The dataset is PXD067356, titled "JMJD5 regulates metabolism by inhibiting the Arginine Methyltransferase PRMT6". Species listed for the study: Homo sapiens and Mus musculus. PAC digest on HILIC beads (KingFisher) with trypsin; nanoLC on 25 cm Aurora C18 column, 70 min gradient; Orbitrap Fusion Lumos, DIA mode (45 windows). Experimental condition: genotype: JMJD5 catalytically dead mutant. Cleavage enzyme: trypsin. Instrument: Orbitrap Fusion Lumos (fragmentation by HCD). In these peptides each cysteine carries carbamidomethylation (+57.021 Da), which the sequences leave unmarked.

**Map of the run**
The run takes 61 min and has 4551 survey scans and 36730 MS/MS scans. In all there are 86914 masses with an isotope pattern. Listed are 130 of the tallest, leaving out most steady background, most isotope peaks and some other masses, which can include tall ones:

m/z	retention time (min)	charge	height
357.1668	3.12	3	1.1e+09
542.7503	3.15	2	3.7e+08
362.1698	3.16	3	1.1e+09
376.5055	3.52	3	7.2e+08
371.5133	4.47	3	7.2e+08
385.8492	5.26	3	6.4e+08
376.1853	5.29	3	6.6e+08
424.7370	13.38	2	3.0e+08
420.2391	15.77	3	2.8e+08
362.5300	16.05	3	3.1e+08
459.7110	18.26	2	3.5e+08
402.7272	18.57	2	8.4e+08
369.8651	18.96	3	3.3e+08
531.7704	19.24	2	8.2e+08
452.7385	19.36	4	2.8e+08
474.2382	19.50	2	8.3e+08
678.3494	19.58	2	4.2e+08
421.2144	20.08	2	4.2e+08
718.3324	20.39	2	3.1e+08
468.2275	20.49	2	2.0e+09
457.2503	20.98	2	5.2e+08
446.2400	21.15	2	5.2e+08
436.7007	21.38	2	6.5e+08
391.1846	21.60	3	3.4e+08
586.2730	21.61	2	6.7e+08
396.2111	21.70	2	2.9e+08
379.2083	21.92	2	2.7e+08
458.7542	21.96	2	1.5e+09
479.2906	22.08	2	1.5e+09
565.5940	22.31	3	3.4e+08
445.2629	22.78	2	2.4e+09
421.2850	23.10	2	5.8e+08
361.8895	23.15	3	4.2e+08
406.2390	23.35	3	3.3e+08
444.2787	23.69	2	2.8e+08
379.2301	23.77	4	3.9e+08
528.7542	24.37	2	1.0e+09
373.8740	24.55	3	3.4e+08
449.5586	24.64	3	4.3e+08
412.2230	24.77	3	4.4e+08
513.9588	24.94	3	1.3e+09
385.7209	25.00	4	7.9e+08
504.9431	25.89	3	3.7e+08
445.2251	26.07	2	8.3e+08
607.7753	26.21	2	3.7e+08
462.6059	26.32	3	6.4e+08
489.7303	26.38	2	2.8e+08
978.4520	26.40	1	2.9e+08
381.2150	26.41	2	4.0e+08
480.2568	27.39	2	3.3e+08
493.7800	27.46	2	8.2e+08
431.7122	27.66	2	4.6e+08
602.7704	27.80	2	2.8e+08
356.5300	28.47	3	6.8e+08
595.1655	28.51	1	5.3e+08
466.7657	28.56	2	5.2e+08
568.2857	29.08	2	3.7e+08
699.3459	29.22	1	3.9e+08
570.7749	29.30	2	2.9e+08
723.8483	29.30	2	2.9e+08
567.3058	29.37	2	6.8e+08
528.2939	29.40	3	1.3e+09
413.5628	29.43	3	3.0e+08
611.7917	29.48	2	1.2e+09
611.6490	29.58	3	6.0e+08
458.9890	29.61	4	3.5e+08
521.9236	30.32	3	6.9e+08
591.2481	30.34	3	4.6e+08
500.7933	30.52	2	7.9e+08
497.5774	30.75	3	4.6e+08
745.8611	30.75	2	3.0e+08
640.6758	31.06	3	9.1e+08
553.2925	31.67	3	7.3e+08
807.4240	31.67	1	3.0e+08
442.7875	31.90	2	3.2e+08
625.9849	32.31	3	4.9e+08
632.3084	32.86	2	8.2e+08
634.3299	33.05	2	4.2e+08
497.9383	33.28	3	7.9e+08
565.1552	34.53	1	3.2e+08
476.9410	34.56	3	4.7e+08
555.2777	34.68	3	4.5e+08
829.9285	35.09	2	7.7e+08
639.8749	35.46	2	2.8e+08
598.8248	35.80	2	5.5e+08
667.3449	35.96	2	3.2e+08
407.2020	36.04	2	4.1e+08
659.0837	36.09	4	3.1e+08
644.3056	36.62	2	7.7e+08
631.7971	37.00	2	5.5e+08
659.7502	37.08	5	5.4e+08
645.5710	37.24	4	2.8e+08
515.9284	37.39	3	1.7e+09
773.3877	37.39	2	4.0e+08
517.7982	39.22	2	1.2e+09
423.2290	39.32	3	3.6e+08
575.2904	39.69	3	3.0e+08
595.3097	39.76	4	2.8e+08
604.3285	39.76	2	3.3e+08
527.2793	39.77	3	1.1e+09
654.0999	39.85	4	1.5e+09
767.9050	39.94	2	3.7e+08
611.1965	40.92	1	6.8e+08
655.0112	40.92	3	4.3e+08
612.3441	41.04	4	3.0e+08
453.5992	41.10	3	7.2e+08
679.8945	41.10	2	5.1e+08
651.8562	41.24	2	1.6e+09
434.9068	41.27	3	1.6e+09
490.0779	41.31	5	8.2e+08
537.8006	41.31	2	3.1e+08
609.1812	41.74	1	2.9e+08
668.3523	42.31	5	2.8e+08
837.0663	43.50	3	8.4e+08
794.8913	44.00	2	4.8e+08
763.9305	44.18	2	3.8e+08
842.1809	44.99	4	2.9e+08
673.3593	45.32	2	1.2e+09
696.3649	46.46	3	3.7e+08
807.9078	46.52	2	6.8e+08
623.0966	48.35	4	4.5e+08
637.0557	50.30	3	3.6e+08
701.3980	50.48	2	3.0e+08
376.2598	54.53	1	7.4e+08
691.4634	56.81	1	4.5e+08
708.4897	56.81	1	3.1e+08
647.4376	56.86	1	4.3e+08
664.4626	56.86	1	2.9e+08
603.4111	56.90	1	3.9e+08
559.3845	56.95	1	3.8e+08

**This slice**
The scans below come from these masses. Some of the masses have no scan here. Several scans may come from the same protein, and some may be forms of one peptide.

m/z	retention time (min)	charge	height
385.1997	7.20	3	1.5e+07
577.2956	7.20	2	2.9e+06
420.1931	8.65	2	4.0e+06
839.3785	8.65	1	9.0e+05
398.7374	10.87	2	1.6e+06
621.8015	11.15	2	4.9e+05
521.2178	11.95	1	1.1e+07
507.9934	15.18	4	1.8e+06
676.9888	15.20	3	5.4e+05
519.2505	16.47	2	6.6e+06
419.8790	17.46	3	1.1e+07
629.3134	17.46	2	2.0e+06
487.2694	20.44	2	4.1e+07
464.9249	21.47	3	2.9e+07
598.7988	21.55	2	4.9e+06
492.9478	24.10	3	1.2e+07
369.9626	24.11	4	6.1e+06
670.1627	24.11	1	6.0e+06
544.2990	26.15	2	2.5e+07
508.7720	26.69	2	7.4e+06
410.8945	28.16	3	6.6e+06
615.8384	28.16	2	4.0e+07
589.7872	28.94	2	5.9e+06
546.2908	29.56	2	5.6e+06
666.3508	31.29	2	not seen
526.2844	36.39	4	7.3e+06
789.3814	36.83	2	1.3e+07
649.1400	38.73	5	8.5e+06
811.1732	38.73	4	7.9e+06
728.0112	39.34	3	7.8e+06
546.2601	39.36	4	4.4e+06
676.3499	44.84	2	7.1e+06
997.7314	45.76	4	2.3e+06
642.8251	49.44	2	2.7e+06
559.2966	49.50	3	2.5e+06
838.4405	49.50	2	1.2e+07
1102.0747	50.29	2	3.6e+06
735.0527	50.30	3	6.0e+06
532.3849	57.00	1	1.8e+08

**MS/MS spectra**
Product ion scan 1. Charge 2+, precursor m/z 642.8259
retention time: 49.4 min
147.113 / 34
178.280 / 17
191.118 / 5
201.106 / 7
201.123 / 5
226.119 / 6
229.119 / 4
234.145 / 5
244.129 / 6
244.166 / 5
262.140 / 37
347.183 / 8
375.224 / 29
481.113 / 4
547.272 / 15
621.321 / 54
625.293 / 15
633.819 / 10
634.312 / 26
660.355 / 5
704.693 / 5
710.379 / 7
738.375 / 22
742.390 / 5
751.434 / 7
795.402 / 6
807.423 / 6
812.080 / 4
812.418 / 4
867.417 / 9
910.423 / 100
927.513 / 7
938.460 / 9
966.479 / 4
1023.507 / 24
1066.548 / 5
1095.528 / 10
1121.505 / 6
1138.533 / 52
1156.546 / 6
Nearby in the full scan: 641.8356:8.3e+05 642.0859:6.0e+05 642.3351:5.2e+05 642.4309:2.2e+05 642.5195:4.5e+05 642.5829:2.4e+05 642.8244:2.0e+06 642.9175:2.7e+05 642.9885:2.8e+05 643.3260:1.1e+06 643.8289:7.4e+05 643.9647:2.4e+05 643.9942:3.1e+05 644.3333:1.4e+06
ID: (carb)-FRMFIGDLDK
P(correct): 0.80
Also possible: none
Source protein: Protein Shroom2 (SHROOM2, Q13796), if the peptide is right
Assignments: 147.113 y(1) | 201.123 DL-CO internal | 229.119 DL internal | 244.129 y(2)-H2O | 262.140 y(2) | 347.183 b(2) | 375.224 y(3) | 547.272 y(5) | 625.293 b(4) | 633.819 p-H2O^2 | 634.312 p-NH3^2 | 660.355 y(6) | 710.379 a(5) | 738.375 b(5) | 795.402 b(6) | 807.423 y(7) | 910.423 b(7) | 938.460 y(8) | 1023.507 b(8) | 1121.505 b(9)-NH3 | 1138.533 b(9)

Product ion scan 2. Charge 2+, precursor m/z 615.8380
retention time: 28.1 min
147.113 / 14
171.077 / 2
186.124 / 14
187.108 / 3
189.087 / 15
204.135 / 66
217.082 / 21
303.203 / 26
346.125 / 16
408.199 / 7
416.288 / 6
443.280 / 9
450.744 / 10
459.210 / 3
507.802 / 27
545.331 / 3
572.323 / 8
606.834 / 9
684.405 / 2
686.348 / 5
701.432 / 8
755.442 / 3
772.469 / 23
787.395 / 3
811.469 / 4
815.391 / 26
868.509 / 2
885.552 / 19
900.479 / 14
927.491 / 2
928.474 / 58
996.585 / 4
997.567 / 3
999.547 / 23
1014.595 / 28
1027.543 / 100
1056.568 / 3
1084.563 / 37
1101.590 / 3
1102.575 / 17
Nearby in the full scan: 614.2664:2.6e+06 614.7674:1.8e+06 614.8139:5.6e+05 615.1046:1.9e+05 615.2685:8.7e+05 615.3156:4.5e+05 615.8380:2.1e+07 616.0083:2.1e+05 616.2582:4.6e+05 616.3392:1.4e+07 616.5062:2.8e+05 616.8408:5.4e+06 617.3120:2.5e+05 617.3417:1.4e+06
ID: SEELAREIVGK
P(correct): 0.99
Also possible: none
Source protein: Protein Shroom2 (SHROOM2, Q13796)
Assignments: 147.113 y(1) | 186.124 y(2)-H2O | 187.108 y(2)-NH3 | 189.087 a(2) | 204.135 y(2) | 217.082 b(2) | 303.203 y(3) | 346.125 b(3) | 408.199 b(7)^2 | 416.288 y(4) | 443.280 y(8)^2 | 459.210 b(4) | 507.802 y(9)^2 | 545.331 y(5) | 572.323 y(10)^2 | 606.834 p-H2O^2 | 684.405 y(6)-NH3 | 686.348 b(6) | 701.432 y(6) | 755.442 y(7)-NH3 | 772.469 y(7) | 787.395 a(7) | 815.391 b(7) | 885.552 y(8) | 900.479 a(8) | 928.474 b(8) | 996.585 y(9)-H2O | 997.567 y(9)-NH3 | 999.547 a(9) | 1014.595 y(9) | 1027.543 b(9) | 1056.568 a(10) | 1084.563 b(10)

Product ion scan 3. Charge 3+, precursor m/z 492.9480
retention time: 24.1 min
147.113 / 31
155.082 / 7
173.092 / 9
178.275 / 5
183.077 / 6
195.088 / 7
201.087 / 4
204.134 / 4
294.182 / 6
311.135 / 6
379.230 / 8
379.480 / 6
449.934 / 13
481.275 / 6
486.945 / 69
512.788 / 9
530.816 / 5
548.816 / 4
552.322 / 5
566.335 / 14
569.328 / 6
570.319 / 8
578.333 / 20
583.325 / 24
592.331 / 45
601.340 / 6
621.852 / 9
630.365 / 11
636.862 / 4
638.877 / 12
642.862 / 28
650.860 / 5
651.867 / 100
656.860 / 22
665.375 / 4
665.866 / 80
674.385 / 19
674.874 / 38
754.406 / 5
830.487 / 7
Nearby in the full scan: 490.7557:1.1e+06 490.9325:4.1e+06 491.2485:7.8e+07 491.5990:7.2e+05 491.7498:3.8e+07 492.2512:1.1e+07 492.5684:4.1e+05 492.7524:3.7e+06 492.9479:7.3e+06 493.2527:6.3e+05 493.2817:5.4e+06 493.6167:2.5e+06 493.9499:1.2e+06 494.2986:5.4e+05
ID: EAQARVLRATSFK
P(correct): 0.90
Also possible: none
Source protein: Protein Shroom2 (SHROOM2, Q13796)
Assignments: 147.113 y(1) | 173.092 a(2) | 183.077 b(2)-H2O | 201.087 b(2) | 294.182 y(2) | 311.135 b(3)-H2O | 449.934 y(12)^3 | 486.945 p-H2O^3 | 530.816 y(9)-NH3^2 | 548.816 b(10)^2 | 566.335 y(10)-NH3^2 | 583.325 b(11)-H2O^2 | 592.331 b(11)^2 | 630.365 y(11)-NH3^2 | 638.877 y(11)^2 | 656.860 b(12)-H2O^2 | 665.866 b(12)^2

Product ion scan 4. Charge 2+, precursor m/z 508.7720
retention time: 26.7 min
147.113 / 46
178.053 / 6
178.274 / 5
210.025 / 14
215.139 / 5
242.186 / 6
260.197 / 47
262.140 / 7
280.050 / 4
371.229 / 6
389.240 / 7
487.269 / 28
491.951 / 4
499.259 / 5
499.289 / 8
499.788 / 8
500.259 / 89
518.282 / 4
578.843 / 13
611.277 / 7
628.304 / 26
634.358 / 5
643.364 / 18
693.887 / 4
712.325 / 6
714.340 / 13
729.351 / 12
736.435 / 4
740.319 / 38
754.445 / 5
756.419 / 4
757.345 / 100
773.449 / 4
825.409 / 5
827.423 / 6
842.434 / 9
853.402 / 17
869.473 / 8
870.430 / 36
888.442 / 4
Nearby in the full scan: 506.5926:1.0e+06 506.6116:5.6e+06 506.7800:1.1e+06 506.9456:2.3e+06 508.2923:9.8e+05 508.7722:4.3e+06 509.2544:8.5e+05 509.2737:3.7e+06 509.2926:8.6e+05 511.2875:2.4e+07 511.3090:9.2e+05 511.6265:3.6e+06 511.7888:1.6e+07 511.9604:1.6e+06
ID: (carb)-GRELEELK
P(correct): 0.80
Also possible: none
Source protein: Rho GTPase-activating protein SYDE2 (SYDE2, Q5VT97), if the peptide is right
Assignments: 147.113 y(1) | 242.186 y(2)-H2O | 260.197 y(2) | 371.229 y(3)-H2O | 389.240 y(3) | 499.259 b(4) | 500.259 p-NH3^2 | 518.282 y(4) | 611.277 b(5)-NH3 | 628.304 b(5) | 729.351 a(6) | 740.319 b(6)-NH3 | 757.345 b(6) | 842.434 a(7) | 853.402 b(7)-NH3 | 870.430 b(7)

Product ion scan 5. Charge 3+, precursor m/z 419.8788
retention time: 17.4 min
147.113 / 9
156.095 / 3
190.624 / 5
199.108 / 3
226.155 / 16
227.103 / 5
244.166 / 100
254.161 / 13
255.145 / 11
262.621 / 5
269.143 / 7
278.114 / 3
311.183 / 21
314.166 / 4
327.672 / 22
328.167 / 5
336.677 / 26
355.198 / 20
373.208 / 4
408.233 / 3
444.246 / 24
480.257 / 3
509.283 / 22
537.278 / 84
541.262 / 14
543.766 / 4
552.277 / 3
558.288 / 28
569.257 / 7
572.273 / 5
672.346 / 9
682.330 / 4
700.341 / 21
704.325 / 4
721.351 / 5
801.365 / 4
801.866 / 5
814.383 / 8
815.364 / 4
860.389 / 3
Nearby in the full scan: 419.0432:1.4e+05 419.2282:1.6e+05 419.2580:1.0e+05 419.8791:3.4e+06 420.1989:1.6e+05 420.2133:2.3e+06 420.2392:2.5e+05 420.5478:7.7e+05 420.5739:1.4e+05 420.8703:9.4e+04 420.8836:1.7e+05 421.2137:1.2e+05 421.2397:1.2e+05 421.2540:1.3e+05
ID: GPRPEYNAEPK
P(correct): 0.99
Also possible: none
Source protein: Protein Shroom2 (SHROOM2, Q13796)
Assignments: 147.113 y(1) | 156.095 b(3)^2 | 199.108 PE-CO internal | 226.155 y(2)-H2O | 227.103 PE internal | 244.166 y(2) | 254.161 PR internal | 269.143 b(5)^2 | 278.114 YN internal | 311.183 b(3) | 355.198 y(3)-H2O | 373.208 y(3) | 408.233 b(4) | 444.246 y(4) | 480.257 PRPE internal | 509.283 a(5) | 537.278 b(5) | 541.262 y(5)-NH3 | 543.766 y(9)-NH3^2 | 552.277 y(9)^2 | 558.288 y(5) | 672.346 a(6) | 682.330 b(6)-H2O | 700.341 b(6) | 704.325 y(6)-NH3 | 721.351 y(6) | 814.383 b(7)

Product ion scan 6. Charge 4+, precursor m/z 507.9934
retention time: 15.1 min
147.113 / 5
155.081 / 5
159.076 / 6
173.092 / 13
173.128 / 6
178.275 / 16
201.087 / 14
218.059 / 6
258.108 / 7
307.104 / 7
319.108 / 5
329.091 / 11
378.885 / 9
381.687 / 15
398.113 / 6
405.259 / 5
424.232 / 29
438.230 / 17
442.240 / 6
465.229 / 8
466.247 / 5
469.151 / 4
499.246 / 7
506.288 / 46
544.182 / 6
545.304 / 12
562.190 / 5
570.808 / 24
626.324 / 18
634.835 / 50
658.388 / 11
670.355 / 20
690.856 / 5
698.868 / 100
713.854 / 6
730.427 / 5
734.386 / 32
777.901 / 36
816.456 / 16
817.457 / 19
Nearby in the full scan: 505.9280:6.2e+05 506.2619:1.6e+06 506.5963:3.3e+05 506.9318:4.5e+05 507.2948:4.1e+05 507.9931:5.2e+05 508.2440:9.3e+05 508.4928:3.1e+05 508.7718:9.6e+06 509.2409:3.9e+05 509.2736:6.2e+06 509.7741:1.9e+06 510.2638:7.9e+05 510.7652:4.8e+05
ID: GAEGCSAGAQEPPRASRAEK
P(correct): 0.99
Also possible: none
Source protein: Protein Shroom2 (SHROOM2, Q13796)
Assignments: 147.113 y(1) | 159.076 SA internal | 173.092 AE-CO internal | 201.087 AE internal | 218.059 GC internal | 258.108 b(3) | 319.108 CSA internal | 466.247 y(13)^3 | 506.288 y(9)^2 | 544.182 b(6)-H2O | 562.190 b(6) | 570.808 y(10)^2 | 626.324 y(11)-NH3^2 | 634.835 y(11)^2 | 670.355 y(12)^2 | 698.868 y(13)^2 | 734.386 y(14)^2 | 777.901 y(15)^2 | 817.457 y(7)

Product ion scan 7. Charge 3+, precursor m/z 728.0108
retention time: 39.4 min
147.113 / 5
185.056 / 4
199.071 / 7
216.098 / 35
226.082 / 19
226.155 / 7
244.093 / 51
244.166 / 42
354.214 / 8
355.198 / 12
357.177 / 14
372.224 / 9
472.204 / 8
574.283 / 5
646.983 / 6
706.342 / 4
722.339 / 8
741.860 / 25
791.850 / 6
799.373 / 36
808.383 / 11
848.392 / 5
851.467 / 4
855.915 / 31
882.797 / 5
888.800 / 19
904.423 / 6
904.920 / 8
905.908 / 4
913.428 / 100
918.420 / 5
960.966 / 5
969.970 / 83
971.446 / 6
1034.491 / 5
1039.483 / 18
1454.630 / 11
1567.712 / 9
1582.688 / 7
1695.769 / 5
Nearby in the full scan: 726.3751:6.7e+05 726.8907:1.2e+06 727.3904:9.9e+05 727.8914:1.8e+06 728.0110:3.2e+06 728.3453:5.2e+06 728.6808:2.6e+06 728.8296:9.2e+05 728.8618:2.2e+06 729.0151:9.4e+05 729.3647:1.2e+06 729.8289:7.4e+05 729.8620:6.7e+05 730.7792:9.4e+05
ID: NEIDIDAFRHYSFSDQPK
P(correct): 0.99
Also possible: none
Source protein: Rho GTPase-activating protein SYDE2 (SYDE2, Q5VT97)
Assignments: 147.113 y(1) | 216.098 a(2) | 226.082 b(2)-H2O | 226.155 y(2)-H2O | 244.093 b(2) | 244.166 y(2) | 354.214 y(3)-H2O | 355.198 y(3)-NH3 | 357.177 b(3) | 372.224 y(3) | 472.204 b(4) | 574.283 y(5) | 646.983 y(16)^3 | 706.342 y(11)^2 | 722.339 p-NH3^3 | 741.860 y(12)^2 | 799.373 y(13)^2 | 808.383 y(7) | 848.392 b(14)^2 | 855.915 y(14)^2 | 904.423 y(15)-H2O^2 | 904.920 y(15)-NH3^2 | 905.908 b(15)^2 | 913.428 y(15)^2 | 918.420 b(8) | 960.966 y(16)-H2O^2 | 969.970 y(16)^2 | 971.446 y(8) | 1034.491 y(17)^2 | 1695.769 b(14)

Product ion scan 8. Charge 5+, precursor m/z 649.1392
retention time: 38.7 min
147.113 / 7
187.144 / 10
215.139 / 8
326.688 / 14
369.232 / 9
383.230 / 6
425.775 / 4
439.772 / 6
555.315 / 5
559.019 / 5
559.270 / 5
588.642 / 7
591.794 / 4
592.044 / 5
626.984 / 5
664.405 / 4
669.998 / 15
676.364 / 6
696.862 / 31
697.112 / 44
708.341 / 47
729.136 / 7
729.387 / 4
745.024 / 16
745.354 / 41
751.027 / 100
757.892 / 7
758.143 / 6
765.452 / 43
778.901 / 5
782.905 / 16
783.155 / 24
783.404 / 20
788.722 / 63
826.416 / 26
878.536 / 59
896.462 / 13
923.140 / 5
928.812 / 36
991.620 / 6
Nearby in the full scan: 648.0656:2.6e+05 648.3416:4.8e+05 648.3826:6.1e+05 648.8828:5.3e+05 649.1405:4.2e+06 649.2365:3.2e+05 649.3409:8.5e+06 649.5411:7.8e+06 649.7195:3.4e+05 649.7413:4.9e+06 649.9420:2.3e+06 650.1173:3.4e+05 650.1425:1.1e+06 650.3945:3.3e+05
ID: LTDKPPLLIQDEDSTRIERVMDNNTTVK
P(correct): 0.99
Also possible: none
Source protein: Protein Shroom2 (SHROOM2, Q13796)
Assignments: 147.113 y(1) | 187.144 a(2) | 215.139 b(2) | 326.688 b(6)^2 | 383.230 b(7)^2 | 439.772 b(8)^2 | 555.315 b(5) | 588.642 y(15)^3 | 626.984 y(16)^3 | 669.998 y(17)^3 | 676.364 y(6) | 708.341 y(18)^3 | 751.027 y(19)^3 | 765.452 b(7) | 783.404 b(14)^2 | 788.722 y(20)^3 | 826.416 y(21)^3 | 878.536 b(8) | 896.462 y(23)^3 | 928.812 y(24)^3 | 991.620 b(9)

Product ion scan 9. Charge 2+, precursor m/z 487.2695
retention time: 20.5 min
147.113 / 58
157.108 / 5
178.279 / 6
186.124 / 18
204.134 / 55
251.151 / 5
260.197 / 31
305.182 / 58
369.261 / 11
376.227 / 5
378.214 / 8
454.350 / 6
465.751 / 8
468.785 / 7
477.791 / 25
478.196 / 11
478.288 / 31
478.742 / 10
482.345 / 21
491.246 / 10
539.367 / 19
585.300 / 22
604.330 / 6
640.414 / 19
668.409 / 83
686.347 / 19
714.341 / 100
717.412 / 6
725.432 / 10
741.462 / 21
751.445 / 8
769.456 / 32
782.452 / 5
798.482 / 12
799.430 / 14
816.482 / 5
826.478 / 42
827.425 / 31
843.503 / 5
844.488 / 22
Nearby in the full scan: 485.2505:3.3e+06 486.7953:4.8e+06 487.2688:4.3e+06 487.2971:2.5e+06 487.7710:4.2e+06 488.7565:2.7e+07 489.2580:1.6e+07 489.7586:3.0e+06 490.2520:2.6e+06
ID: GRELEELK
P(correct): 0.90
Also possible: none
Source protein: Rho GTPase-activating protein SYDE2 (SYDE2, Q5VT97)
Assignments: 147.113 y(1) | 260.197 y(2) | 585.300 b(5) | 686.347 a(6) | 714.341 b(6) | 799.430 a(7) | 827.425 b(7)
Further peaks fit a co-eluting peptide: RVLLGETGK (2+), giving 204.134 y(2) | 305.182 y(3) | 369.261 b(3) | 482.345 b(4) | 491.246 y(5) | 539.367 b(5) | 604.330 y(6) | 668.409 b(6) | 717.412 y(7) | 769.456 b(7) | 816.482 y(8) | 826.478 b(8)

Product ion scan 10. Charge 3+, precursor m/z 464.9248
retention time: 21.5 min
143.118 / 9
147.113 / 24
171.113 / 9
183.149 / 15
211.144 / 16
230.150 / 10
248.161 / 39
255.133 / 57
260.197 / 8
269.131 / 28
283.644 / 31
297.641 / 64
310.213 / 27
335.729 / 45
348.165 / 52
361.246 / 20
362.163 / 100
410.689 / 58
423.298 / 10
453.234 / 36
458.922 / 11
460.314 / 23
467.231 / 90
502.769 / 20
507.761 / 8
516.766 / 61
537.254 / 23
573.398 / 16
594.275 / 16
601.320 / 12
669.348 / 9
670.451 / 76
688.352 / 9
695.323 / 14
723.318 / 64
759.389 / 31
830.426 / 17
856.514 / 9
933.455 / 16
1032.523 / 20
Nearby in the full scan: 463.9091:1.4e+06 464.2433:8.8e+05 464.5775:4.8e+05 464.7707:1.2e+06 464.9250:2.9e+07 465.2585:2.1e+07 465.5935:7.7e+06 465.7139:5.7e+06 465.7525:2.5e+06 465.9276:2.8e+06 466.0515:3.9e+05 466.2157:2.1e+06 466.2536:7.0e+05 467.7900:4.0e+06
ID: GGREHGEPLVITK
P(correct): 0.99
Also possible: none
Source protein: Protein Shroom2 (SHROOM2, Q13796)
Assignments: 147.113 y(1) | 183.149 PL-CO internal | 211.144 PL internal | 230.150 y(2)-H2O | 248.161 y(2) | 269.131 b(5)^2 | 297.641 b(6)^2 | 310.213 PLV internal | 335.729 y(6)^2 | 361.246 y(3) | 362.163 b(7)^2 | 410.689 b(8)^2 | 423.298 PLVI internal | 458.922 p-H2O^3 | 460.314 y(4) | 467.231 b(9)^2 | 507.761 b(10)-H2O^2 | 516.766 b(10)^2 | 537.254 b(5) | 573.398 y(5) | 594.275 b(6) | 670.451 y(6) | 695.323 a(7) | 723.318 b(7) | 856.514 y(8) | 933.455 b(9) | 1032.523 b(10)
Further peaks fit a co-eluting peptide: VAASPEDIK (2+), giving 171.113 b(2) | 260.197 y(2) | 601.320 y(5) | 688.352 y(6) | 759.389 y(7) | 830.426 y(8)

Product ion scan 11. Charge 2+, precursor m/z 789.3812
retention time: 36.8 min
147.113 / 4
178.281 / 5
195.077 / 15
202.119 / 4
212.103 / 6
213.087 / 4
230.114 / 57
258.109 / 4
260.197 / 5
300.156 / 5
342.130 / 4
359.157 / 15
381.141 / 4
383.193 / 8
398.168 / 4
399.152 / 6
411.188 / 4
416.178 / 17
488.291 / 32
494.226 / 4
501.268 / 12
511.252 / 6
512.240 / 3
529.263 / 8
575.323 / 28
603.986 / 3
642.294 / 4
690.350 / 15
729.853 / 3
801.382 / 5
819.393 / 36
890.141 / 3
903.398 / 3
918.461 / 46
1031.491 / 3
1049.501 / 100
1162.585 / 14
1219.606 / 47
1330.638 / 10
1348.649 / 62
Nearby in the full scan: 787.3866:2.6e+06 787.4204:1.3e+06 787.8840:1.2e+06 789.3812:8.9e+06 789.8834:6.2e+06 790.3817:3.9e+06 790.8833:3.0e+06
ID: TQEGIMVEDSPMLK
P(correct): 0.99
Also possible: none
Source protein: Rho GTPase-activating protein SYDE2 (SYDE2, Q5VT97)
Assignments: 147.113 y(1) | 202.119 a(2) | 212.103 b(2)-H2O | 213.087 b(2)-NH3 | 230.114 b(2) | 258.109 QE internal | 260.197 y(2) | 300.156 EGI internal | 342.130 b(3)-NH3 | 359.157 b(3) | 398.168 b(4)-H2O | 399.152 b(4)-NH3 | 416.178 b(4) | 488.291 y(4) | 501.268 a(5) | 511.252 b(5)-H2O | 512.240 b(5)-NH3 | 529.263 b(5) | 575.323 y(5) | 642.294 b(6)-H2O | 690.350 y(6) | 729.853 y(13)-H2O^2 | 801.382 y(7)-H2O | 819.393 y(7) | 918.461 y(8) | 1031.491 y(9)-H2O | 1049.501 y(9) | 1162.585 y(10) | 1219.606 y(11) | 1330.638 y(12)-H2O | 1348.649 y(12)

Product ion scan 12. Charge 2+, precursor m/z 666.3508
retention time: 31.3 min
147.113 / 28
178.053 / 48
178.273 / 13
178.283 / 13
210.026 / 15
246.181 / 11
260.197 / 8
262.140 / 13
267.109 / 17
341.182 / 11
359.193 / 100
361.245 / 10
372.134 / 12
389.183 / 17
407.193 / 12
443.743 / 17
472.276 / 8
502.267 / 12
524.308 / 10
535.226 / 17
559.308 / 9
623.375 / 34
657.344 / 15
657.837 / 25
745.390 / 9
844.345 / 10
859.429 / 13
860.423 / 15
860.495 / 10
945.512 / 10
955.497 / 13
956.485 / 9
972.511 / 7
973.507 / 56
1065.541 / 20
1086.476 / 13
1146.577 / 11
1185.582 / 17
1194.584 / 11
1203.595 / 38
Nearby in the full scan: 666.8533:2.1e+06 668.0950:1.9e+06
ID: KGSSINWSLPDK
P(correct): 0.99
Also possible: none
Source protein: Rho GTPase-activating protein SYDE2 (SYDE2, Q5VT97)
Assignments: 147.113 y(1) | 262.140 y(2) | 341.182 y(3)-H2O | 359.193 y(3) | 472.276 y(4) | 559.308 y(5) | 657.344 p-H2O^2 | 657.837 p-NH3^2 | 745.390 y(6) | 859.429 y(7) | 860.423 b(8) | 945.512 a(9) | 955.497 b(9)-H2O | 956.485 b(9)-NH3 | 972.511 y(8) | 973.507 b(9) | 1146.577 y(10) | 1185.582 b(11) | 1203.595 y(11)

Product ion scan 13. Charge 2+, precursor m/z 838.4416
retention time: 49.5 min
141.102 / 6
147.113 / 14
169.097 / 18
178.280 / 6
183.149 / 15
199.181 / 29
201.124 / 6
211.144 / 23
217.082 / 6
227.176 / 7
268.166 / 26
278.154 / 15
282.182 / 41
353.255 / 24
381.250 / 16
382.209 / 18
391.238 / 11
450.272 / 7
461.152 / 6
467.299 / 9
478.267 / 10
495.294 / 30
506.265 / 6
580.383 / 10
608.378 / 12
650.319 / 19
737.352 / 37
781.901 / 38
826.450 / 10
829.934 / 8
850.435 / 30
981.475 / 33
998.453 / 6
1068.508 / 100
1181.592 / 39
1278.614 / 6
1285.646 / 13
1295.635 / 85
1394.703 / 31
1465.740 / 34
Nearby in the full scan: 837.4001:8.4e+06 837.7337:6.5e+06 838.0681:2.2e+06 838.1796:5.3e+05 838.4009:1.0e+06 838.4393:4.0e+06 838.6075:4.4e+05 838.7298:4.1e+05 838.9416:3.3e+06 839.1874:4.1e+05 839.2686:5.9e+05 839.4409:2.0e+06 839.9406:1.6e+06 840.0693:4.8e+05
ID: LPAVNLSMLSGSDLMK
P(correct): 0.99
Also possible: none
Source protein: Rho GTPase-activating protein SYDE2 (SYDE2, Q5VT97)
Assignments: 141.102 PA-CO internal | 147.113 y(1) | 169.097 PA internal | 183.149 a(2) | 201.124 LS internal | 211.144 b(2) | 268.166 PAV internal | 278.154 y(2) | 282.182 b(3) | 353.255 a(4) | 381.250 b(4) | 382.209 PAVN internal | 391.238 y(3) | 467.299 a(5) | 478.267 b(5)-NH3 | 495.294 b(5) | 506.265 y(4) | 580.383 a(6) | 608.378 b(6) | 650.319 y(6) | 737.352 y(7) | 781.901 y(15)^2 | 826.450 b(8) | 829.934 p-NH3^2 | 850.435 y(8) | 981.475 y(9) | 1068.508 y(10) | 1181.592 y(11) | 1278.614 y(12)-NH3 | 1285.646 b(13) | 1295.635 y(12) | 1394.703 y(13) | 1465.740 y(14)

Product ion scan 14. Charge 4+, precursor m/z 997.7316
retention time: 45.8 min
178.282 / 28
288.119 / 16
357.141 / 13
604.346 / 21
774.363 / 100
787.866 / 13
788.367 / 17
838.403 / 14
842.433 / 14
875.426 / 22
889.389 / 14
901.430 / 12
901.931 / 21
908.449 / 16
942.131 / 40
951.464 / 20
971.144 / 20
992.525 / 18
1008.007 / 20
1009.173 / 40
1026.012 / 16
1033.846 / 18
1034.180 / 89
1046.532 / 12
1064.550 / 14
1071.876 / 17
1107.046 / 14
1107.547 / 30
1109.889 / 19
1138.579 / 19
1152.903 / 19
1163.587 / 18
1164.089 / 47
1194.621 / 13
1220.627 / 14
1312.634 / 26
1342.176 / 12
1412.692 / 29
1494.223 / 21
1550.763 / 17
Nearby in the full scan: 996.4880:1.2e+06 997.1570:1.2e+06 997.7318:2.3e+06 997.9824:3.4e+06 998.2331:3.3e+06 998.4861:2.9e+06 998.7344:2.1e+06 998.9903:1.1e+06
ID: ADTSSAENILYTVGLWEAPRQGGRQAQAAGDPQGSEEK
P(correct): 0.60
Also possible: none
Source protein: Protein Shroom2 (SHROOM2, Q13796), if the peptide is right
Assignments: 288.119 b(3) | 357.141 b(4)-H2O | 774.363 y(7) | 889.389 b(9) | 1033.846 b(30)^3 | 1342.176 b(25)-H2O^2

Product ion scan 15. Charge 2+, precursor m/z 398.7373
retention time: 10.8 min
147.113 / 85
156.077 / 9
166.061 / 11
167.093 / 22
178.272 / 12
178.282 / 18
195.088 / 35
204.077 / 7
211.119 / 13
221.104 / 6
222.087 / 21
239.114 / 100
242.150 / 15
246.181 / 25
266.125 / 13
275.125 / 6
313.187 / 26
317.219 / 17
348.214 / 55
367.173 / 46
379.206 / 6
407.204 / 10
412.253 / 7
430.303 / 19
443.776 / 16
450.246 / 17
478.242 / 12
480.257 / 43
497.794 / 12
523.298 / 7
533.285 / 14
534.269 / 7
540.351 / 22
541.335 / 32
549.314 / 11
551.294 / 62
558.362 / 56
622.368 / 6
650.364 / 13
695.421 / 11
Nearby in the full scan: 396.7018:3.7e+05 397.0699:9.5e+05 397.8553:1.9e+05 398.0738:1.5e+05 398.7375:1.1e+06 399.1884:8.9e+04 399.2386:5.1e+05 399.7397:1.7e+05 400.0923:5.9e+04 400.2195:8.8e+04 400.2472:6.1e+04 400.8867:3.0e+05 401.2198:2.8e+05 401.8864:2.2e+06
ID: THQLAVK
P(correct): 0.99
Also possible: none
Source protein: Rho GTPase-activating protein SYDE2 (SYDE2, Q5VT97)
Assignments: 147.113 y(1) | 211.119 a(2) | 221.104 b(2)-H2O | 239.114 b(2) | 242.150 QL internal | 246.181 y(2) | 266.125 HQ internal | 313.187 QLA internal | 317.219 y(3) | 348.214 y(6)^2 | 367.173 b(3) | 379.206 HQL internal | 412.253 QLAV internal | 430.303 y(4) | 450.246 HQLA internal | 480.257 b(4) | 523.298 a(5) | 533.285 b(5)-H2O | 534.269 b(5)-NH3 | 541.335 y(5)-NH3 | 551.294 b(5) | 558.362 y(5) | 622.368 a(6) | 650.364 b(6) | 695.421 y(6)

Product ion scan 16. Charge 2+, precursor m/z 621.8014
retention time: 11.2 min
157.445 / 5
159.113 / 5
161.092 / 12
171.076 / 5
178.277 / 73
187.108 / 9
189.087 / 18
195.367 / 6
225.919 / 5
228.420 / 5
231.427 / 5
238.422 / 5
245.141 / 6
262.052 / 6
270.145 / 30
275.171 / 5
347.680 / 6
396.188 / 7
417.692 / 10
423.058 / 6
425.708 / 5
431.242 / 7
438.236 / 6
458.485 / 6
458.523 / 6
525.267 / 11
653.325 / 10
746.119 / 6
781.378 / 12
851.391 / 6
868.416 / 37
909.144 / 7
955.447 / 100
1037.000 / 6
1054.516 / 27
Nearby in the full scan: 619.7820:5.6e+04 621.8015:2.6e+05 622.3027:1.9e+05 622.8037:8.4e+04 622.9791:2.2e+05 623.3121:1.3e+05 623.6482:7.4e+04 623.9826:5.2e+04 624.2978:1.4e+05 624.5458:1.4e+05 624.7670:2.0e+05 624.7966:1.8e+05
ID: TSVSSQQSYQK
P(correct): 0.99
Also possible: none
Source protein: Rho GTPase-activating protein SYDE2 (SYDE2, Q5VT97)
Assignments: 159.113 SV-CO internal | 161.092 a(2) | 171.076 b(2)-H2O | 187.108 SV internal | 189.087 b(2) | 270.145 b(3)-H2O | 275.171 y(2) | 425.708 y(7)-H2O^2 | 438.236 y(3) | 525.267 y(4) | 653.325 y(5) | 781.378 y(6) | 851.391 y(7)-NH3 | 868.416 y(7) | 955.447 y(8) | 1054.516 y(9)

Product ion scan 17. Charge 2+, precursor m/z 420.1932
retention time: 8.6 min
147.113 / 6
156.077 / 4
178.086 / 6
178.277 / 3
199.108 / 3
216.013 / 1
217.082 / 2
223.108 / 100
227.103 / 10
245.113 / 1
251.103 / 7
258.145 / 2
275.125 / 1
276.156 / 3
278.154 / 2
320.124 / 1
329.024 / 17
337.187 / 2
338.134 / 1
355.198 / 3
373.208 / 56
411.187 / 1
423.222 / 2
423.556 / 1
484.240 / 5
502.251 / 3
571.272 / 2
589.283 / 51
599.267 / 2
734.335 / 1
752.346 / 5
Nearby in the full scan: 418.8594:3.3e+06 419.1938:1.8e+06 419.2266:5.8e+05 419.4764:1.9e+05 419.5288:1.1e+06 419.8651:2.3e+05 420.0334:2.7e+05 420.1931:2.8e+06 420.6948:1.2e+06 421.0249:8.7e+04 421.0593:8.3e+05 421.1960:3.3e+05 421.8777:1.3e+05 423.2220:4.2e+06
ID: SYSEPEK
P(correct): 0.99
Also possible: none
Source protein: Protein Shroom2 (SHROOM2, Q13796) (or a close relative)
Assignments: 147.113 y(1) | 199.108 EP-CO internal | 217.082 SE internal | 223.108 a(2) | 227.103 EP internal | 251.103 b(2) | 258.145 y(2)-H2O | 276.156 y(2) | 320.124 b(3)-H2O | 338.134 b(3) | 355.198 y(3)-H2O | 373.208 y(3) | 411.187 p-H2O^2 | 484.240 y(4)-H2O | 502.251 y(4) | 571.272 y(5)-H2O | 589.283 y(5) | 734.335 y(6)-H2O | 752.346 y(6)

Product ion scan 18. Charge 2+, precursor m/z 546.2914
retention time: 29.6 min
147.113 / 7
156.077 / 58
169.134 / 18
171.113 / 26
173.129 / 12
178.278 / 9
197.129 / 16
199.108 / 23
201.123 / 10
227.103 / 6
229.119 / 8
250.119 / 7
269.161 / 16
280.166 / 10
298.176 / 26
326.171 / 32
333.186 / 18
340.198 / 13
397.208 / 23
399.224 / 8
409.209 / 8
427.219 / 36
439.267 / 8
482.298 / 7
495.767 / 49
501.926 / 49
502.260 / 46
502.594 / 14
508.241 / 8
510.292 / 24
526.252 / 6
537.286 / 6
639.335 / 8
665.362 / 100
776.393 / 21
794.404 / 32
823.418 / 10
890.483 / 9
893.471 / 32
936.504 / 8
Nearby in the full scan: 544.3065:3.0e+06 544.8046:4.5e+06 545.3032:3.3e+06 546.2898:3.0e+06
ID: TPVEPEVAIH
P(correct): 0.99
Also possible: none
Source protein: Small ribosomal subunit protein uS10 (RPS20, P60866)
Assignments: 156.077 y(1) | 169.134 PV-CO internal | 171.113 a(2) | 197.129 PV internal | 199.108 b(2) | 201.123 VE-CO internal | 227.103 EP internal | 229.119 VE internal | 269.161 y(2) | 280.166 b(3)-H2O | 298.176 b(3) | 326.171 PVE internal | 333.186 y(6)^2 | 340.198 y(3) | 397.208 PEVA internal | 399.224 a(4) | 409.209 b(4)-H2O | 427.219 b(4) | 439.267 y(4) | 495.767 y(9)^2 | 510.292 PEVAI internal | 537.286 p-H2O^2 | 665.362 y(6) | 776.393 y(7)-H2O | 794.404 y(7) | 823.418 b(8) | 893.471 y(8) | 936.504 b(9)

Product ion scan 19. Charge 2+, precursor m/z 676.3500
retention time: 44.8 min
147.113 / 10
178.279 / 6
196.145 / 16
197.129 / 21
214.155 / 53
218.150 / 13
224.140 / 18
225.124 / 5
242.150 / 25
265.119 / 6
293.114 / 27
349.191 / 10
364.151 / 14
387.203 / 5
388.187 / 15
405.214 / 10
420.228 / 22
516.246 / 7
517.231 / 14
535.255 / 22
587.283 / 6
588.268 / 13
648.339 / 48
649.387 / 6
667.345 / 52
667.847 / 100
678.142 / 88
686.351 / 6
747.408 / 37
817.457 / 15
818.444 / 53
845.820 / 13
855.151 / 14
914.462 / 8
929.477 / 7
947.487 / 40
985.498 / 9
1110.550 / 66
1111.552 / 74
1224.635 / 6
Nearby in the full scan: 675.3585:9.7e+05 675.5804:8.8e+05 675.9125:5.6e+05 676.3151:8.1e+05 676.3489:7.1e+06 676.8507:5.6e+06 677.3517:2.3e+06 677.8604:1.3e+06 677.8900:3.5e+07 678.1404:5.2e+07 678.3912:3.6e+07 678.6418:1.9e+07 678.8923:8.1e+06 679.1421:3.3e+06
ID: QLYEAVLDAMAK
P(correct): 0.99
Also possible: none
Source protein: Rho GTPase-activating protein SYDE2 (SYDE2, Q5VT97)
Assignments: 147.113 y(1) | 214.155 a(2) | 218.150 y(2) | 224.140 b(2)-H2O | 225.124 b(2)-NH3 | 242.150 b(2) | 265.119 YE-CO internal | 293.114 YE internal | 349.191 y(3) | 364.151 YEA internal | 387.203 b(3)-H2O | 388.187 b(3)-NH3 | 405.214 b(3) | 420.228 y(4) | 516.246 b(4)-H2O | 517.231 b(4)-NH3 | 535.255 y(5) | 587.283 b(5)-H2O | 588.268 b(5)-NH3 | 648.339 y(6) | 667.345 p-H2O^2 | 686.351 b(6)-H2O | 747.408 y(7) | 818.444 y(8) | 914.462 b(8)-H2O | 929.477 y(9)-H2O | 947.487 y(9) | 985.498 b(9)-H2O | 1110.550 y(10) | 1111.552 y(10) M+1

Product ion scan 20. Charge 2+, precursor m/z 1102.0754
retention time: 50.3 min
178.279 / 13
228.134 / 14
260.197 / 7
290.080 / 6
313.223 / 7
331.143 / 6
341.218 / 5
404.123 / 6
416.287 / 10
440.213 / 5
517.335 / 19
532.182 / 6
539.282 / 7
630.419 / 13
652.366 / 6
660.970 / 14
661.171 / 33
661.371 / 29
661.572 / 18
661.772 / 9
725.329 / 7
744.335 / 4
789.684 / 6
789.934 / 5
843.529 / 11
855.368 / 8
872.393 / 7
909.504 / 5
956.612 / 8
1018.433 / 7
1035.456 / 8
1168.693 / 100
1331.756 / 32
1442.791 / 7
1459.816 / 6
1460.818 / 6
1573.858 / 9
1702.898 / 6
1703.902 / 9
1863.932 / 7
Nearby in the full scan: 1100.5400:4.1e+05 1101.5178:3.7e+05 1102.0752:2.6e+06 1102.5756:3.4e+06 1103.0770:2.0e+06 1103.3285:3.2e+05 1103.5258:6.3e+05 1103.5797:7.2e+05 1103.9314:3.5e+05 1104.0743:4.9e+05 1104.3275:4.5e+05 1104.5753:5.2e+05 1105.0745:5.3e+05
ID: AVGLCENQYPDINVITGVLK
P(correct): 0.99
Also possible: none
Source protein: Rho GTPase-activating protein SYDE2 (SYDE2, Q5VT97)
Assignments: 228.134 b(3) | 260.197 y(2) | 290.080 CE internal | 313.223 a(4) | 331.143 GLC internal | 341.218 b(4) | 404.123 CEN internal | 416.287 y(4) | 440.213 PDIN internal | 517.335 y(5) | 532.182 CENQ internal | 539.282 PDINV internal | 630.419 y(6) | 652.366 PDINVI internal | 744.335 b(7) | 843.529 y(8) | 855.368 b(8)-NH3 | 872.393 b(8) | 956.612 y(9) | 1018.433 b(9)-NH3 | 1035.456 b(9) | 1168.693 y(11) | 1331.756 y(12) | 1442.791 y(13)-NH3 | 1459.816 y(13) | 1460.818 y(13) M+1 | 1573.858 y(14) | 1702.898 y(15) | 1703.902 y(15) M+1

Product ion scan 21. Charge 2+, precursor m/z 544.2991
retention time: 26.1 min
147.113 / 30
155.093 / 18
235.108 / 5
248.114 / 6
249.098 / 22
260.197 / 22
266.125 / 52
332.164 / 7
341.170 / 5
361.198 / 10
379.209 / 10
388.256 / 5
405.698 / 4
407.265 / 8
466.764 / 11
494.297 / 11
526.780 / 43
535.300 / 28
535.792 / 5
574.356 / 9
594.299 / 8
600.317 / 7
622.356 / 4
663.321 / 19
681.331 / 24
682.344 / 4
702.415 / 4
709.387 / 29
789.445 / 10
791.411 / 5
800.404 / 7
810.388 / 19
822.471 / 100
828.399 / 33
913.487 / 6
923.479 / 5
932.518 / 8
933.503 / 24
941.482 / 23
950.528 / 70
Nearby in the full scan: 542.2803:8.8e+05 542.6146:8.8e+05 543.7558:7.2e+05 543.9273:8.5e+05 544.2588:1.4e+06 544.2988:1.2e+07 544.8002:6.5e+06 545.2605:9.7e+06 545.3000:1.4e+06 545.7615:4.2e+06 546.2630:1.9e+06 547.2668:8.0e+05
ID: HQLSQSFLK
P(correct): 0.99
Also possible: none
Source protein: Rho GTPase-activating protein SYDE2 (SYDE2, Q5VT97)
Assignments: 147.113 y(1) | 235.108 SF internal | 248.114 b(2)-H2O | 249.098 b(2)-NH3 | 260.197 y(2) | 266.125 b(2) | 332.164 b(6)-H2O^2 | 341.170 b(6)^2 | 361.198 b(3)-H2O | 379.209 b(3) | 405.698 b(7)-H2O^2 | 407.265 y(3) | 466.764 y(8)-H2O^2 | 494.297 y(4) | 594.299 b(5) | 622.356 y(5) | 663.321 b(6)-H2O | 681.331 b(6) | 709.387 y(6) | 800.404 a(7) | 810.388 b(7)-H2O | 822.471 y(7) | 828.399 b(7) | 913.487 a(8) | 923.479 b(8)-H2O | 932.518 y(8)-H2O | 933.503 y(8)-NH3 | 941.482 b(8) | 950.528 y(8)

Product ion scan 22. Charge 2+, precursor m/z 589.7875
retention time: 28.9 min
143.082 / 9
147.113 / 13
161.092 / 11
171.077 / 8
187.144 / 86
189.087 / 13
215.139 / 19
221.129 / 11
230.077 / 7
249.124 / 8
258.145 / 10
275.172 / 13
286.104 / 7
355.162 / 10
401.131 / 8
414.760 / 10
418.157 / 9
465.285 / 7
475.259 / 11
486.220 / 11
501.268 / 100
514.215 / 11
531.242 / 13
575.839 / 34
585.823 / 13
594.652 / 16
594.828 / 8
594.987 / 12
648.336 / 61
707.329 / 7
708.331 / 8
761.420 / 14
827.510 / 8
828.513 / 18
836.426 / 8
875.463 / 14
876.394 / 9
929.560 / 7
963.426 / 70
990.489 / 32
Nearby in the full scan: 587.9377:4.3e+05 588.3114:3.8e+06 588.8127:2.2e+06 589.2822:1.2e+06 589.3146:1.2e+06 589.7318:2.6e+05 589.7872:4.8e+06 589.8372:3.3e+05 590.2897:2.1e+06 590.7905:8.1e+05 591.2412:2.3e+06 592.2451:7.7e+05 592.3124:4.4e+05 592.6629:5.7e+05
ID: STDNLFPEQK
P(correct): 0.99
Also possible: none
Source protein: Rho GTPase-activating protein SYDE2 (SYDE2, Q5VT97)
Assignments: 147.113 y(1) | 161.092 a(2) | 171.077 b(2)-H2O | 189.087 b(2) | 230.077 DN internal | 258.145 y(2)-NH3 | 275.172 y(2) | 286.104 b(3)-H2O | 355.162 PEQ internal | 401.131 b(4)-NH3 | 418.157 b(4) | 501.268 y(4) | 514.215 b(5)-NH3 | 531.242 b(5) | 648.336 y(5) | 761.420 y(6) | 875.463 y(7) | 990.489 y(8)

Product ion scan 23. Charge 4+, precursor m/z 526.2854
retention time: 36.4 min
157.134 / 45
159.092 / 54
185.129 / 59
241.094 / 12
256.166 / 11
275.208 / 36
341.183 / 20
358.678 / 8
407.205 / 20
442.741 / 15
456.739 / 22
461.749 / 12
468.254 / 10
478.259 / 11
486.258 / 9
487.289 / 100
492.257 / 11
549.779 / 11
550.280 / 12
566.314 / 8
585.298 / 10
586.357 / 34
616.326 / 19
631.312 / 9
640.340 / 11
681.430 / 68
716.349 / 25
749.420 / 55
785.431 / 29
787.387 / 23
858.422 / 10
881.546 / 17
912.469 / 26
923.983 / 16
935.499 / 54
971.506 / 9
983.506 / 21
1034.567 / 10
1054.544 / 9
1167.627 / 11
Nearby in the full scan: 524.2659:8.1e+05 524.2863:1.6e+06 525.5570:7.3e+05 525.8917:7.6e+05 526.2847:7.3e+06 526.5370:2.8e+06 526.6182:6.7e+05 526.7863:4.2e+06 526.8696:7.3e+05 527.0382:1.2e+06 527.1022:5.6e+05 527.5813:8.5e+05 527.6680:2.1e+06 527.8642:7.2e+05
ID: LAAPGRSNFGPVWYVPDKK
P(correct): 0.99
Also possible: none
Source protein: Protein Shroom2 (SHROOM2, Q13796)
Assignments: 157.134 a(2) | 159.092 Imm-W | 185.129 b(2) | 256.166 b(3) | 275.208 y(2) | 341.183 PDK internal | 468.254 y(7)^2 | 486.258 b(10)^2 | 487.289 y(4) | 566.314 y(9)^2 | 586.357 y(5) | 616.326 y(16)^3 | 749.420 y(6) | 923.983 y(16)^2 | 935.499 y(7) | 971.506 b(10) | 1034.567 y(8) | 1167.627 b(12)

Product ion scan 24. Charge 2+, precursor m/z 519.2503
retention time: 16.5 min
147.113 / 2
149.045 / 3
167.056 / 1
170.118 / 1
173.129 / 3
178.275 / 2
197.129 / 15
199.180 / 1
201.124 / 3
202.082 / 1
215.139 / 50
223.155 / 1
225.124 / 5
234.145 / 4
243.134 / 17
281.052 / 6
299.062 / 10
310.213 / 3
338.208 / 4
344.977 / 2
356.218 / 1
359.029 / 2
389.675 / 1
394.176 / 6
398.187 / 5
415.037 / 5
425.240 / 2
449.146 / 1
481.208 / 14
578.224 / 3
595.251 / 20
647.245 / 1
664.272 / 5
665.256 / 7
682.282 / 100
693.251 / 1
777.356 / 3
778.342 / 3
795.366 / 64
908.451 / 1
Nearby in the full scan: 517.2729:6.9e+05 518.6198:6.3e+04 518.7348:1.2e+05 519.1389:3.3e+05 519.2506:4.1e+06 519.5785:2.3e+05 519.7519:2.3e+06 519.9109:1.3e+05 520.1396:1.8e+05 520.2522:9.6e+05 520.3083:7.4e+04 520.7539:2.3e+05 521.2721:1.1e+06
ID: EIISNSCSK
P(correct): 0.99
Also possible: none
Source protein: Rho GTPase-activating protein SYDE2 (SYDE2, Q5VT97)
Assignments: 147.113 y(1) | 173.129 IS-CO internal | 201.124 IS internal | 202.082 SN internal | 215.139 a(2) | 225.124 b(2)-H2O | 234.145 y(2) | 243.134 b(2) | 338.208 b(3)-H2O | 356.218 b(3) | 389.675 y(7)-NH3^2 | 394.176 y(3) | 398.187 y(7)^2 | 425.240 b(4)-H2O | 449.146 SNSC internal | 481.208 y(4) | 578.224 y(5)-NH3 | 595.251 y(5) | 664.272 y(6)-H2O | 665.256 y(6)-NH3 | 682.282 y(6) | 777.356 y(7)-H2O | 778.342 y(7)-NH3 | 795.366 y(7) | 908.451 y(8)

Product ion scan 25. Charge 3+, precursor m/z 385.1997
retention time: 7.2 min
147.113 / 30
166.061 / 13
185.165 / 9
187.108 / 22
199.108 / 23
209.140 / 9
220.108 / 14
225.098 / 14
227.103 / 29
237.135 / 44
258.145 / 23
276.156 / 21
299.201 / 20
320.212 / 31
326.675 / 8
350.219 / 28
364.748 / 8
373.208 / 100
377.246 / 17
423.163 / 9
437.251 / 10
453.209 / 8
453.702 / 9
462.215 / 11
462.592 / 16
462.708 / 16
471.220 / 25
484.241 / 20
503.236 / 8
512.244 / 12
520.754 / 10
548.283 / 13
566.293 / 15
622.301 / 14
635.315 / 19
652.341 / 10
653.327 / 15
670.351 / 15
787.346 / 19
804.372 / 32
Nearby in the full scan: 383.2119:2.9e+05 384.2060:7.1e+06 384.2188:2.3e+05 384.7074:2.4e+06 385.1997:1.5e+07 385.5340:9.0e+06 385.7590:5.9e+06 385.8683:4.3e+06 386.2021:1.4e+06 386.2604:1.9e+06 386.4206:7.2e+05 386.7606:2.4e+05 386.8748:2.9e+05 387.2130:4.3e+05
ID: IVHSESQPEK
P(correct): 0.99
Also possible: none
Source protein: Protein Shroom2 (SHROOM2, Q13796)
Assignments: 147.113 y(1) | 185.165 a(2) | 187.108 y(3)^2 | 199.108 PE-CO internal | 209.140 VH-CO internal | 225.098 HS internal | 227.103 PE internal | 237.135 VH internal | 258.145 y(2)-H2O | 276.156 y(2) | 350.219 b(3) | 373.208 y(3) | 437.251 b(4) | 453.209 VHSE internal | 462.215 y(8)-H2O^2 | 462.708 y(8)-NH3^2 | 471.220 y(8)^2 | 484.241 y(4)-NH3 | 512.244 y(9)-NH3^2 | 520.754 y(9)^2 | 548.283 b(5)-H2O | 566.293 b(5) | 635.315 b(6)-H2O | 653.327 b(6) | 787.346 y(7)-NH3 | 804.372 y(7)

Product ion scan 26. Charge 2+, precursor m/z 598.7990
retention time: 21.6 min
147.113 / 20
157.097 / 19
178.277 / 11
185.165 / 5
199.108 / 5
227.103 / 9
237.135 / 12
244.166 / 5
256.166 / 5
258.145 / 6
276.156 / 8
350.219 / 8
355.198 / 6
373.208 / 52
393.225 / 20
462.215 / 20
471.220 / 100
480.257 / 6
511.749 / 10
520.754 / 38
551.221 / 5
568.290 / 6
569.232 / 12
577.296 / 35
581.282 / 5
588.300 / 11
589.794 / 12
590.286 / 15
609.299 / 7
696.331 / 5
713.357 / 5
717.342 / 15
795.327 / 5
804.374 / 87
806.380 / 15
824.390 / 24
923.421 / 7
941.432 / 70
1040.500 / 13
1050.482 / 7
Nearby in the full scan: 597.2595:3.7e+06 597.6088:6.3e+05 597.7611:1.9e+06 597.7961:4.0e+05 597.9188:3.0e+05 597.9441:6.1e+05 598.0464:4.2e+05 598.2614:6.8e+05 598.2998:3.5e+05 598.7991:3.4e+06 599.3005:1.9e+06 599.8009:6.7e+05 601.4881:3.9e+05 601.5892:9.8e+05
Relative to scan 25, this peptide measures about 43.01 Da heavier. The peaks in common include scan 25's y(1), y(2), y(3), y(7), y(8)^2 and y(9)^2. Shifted by that mass: that scan's b(3) to 393.225, b(4) to 480.257, b(5) to 609.299, b(6) to 696.331.
ID: (carb)-IVHSESQPEK
P(correct): 0.90
Also possible: none
Source protein: Protein Shroom2 (SHROOM2, Q13796)
Assignments: 147.113 y(1) | 157.097 b(1) | 199.108 PE-CO internal | 227.103 PE internal | 237.135 VH internal | 256.166 b(2) | 258.145 y(2)-H2O | 276.156 y(2) | 355.198 y(3)-H2O | 373.208 y(3) | 393.225 b(3) | 462.215 y(8)-H2O^2 | 471.220 y(8)^2 | 480.257 b(4) | 511.749 y(9)-H2O^2 | 520.754 y(9)^2 | 588.300 y(5) | 589.794 p-H2O^2 | 590.286 p-NH3^2 | 609.299 b(5) | 696.331 b(6) | 717.342 y(6) | 804.374 y(7) | 806.380 b(7)-H2O | 824.390 b(7) | 923.421 y(8)-H2O | 941.432 y(8) | 1040.500 y(9) | 1050.482 b(9)

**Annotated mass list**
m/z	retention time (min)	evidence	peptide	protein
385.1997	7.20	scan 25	IVHSESQPEK	SHROOM2
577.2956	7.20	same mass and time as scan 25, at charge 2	IVHSESQPEK	SHROOM2
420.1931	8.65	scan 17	SYSEPEK	SHROOM2 (or a close relative)
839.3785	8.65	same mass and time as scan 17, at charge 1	SYSEPEK	SHROOM2 (or a close relative)
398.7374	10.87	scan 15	THQLAVK	SYDE2
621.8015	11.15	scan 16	TSVSSQQSYQK	SYDE2
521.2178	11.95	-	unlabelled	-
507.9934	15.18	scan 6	GAEGCSAGAQEPPRASRAEK	SHROOM2
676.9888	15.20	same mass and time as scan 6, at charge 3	GAEGCSAGAQEPPRASRAEK	SHROOM2
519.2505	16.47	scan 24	EIISNSCSK	SYDE2
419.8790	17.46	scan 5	GPRPEYNAEPK	SHROOM2
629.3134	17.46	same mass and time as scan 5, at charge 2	GPRPEYNAEPK	SHROOM2
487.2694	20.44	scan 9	GRELEELK	SYDE2
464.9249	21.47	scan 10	GGREHGEPLVITK	SHROOM2
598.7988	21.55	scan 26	(carb)-IVHSESQPEK	SHROOM2
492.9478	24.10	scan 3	EAQARVLRATSFK	SHROOM2
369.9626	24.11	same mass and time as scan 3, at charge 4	EAQARVLRATSFK	SHROOM2
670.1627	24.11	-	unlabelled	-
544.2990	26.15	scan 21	HQLSQSFLK	SYDE2
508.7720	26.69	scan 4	(carb)-GRELEELK (uncertain)	SYDE2, if the peptide is right
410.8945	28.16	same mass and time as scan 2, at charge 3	SEELAREIVGK	SHROOM2
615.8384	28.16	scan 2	SEELAREIVGK	SHROOM2
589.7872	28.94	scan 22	STDNLFPEQK	SYDE2
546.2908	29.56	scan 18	TPVEPEVAIH	RPS20
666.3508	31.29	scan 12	KGSSINWSLPDK	SYDE2
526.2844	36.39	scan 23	LAAPGRSNFGPVWYVPDKK	SHROOM2
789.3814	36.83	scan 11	TQEGIMVEDSPMLK	SYDE2
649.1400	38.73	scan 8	LTDKPPLLIQDEDSTRIERVMDNNTTVK	SHROOM2
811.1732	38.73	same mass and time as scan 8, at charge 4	LTDKPPLLIQDEDSTRIERVMDNNTTVK	SHROOM2
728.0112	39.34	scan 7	NEIDIDAFRHYSFSDQPK	SYDE2
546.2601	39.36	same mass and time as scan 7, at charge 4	NEIDIDAFRHYSFSDQPK	SYDE2
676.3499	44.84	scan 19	QLYEAVLDAMAK	SYDE2
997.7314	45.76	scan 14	ADTSSAENILYTVGLWEAPRQGGRQAQAAGDPQGSEEK (uncertain)	SHROOM2, if the peptide is right
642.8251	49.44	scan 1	(carb)-FRMFIGDLDK (uncertain)	SHROOM2, if the peptide is right
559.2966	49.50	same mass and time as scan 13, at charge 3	LPAVNLSMLSGSDLMK	SYDE2
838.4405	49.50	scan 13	LPAVNLSMLSGSDLMK	SYDE2
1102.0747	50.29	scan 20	AVGLCENQYPDINVITGVLK	SYDE2
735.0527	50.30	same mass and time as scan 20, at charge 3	AVGLCENQYPDINVITGVLK	SYDE2
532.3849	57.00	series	probably a PEG-type polymer or detergent, in a series 44.026 Da apart in neutral mass	-

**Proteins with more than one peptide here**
- Scans 2, 3, 5, 6, 8, 10, 17, 23, 25 and 26: 9 peptides of Protein Shroom2 (SHROOM2, Q13796). These scans cover residues 43-55, 279-308, 541-560, 686-698, 762-768, 1181-1208, 1214-1223 and 1316-1326 of its 1616 residues. 1 of the peptides could also come from a close relative. Scans 1 and 14 may belong here too.
- Scans 7, 9, 11, 12, 13, 15, 16, 19, 20, 21, 22 and 24: 12 peptides of Rho GTPase-activating protein SYDE2 (SYDE2, Q5VT97). These scans cover residues 261-268, 324-332, 399-414, 463-476, 508-519, 596-606, 647-673, 775-781, 875-894, 908-919 and 1037-1046 of its 1194 residues. Scan 4 may belong here too.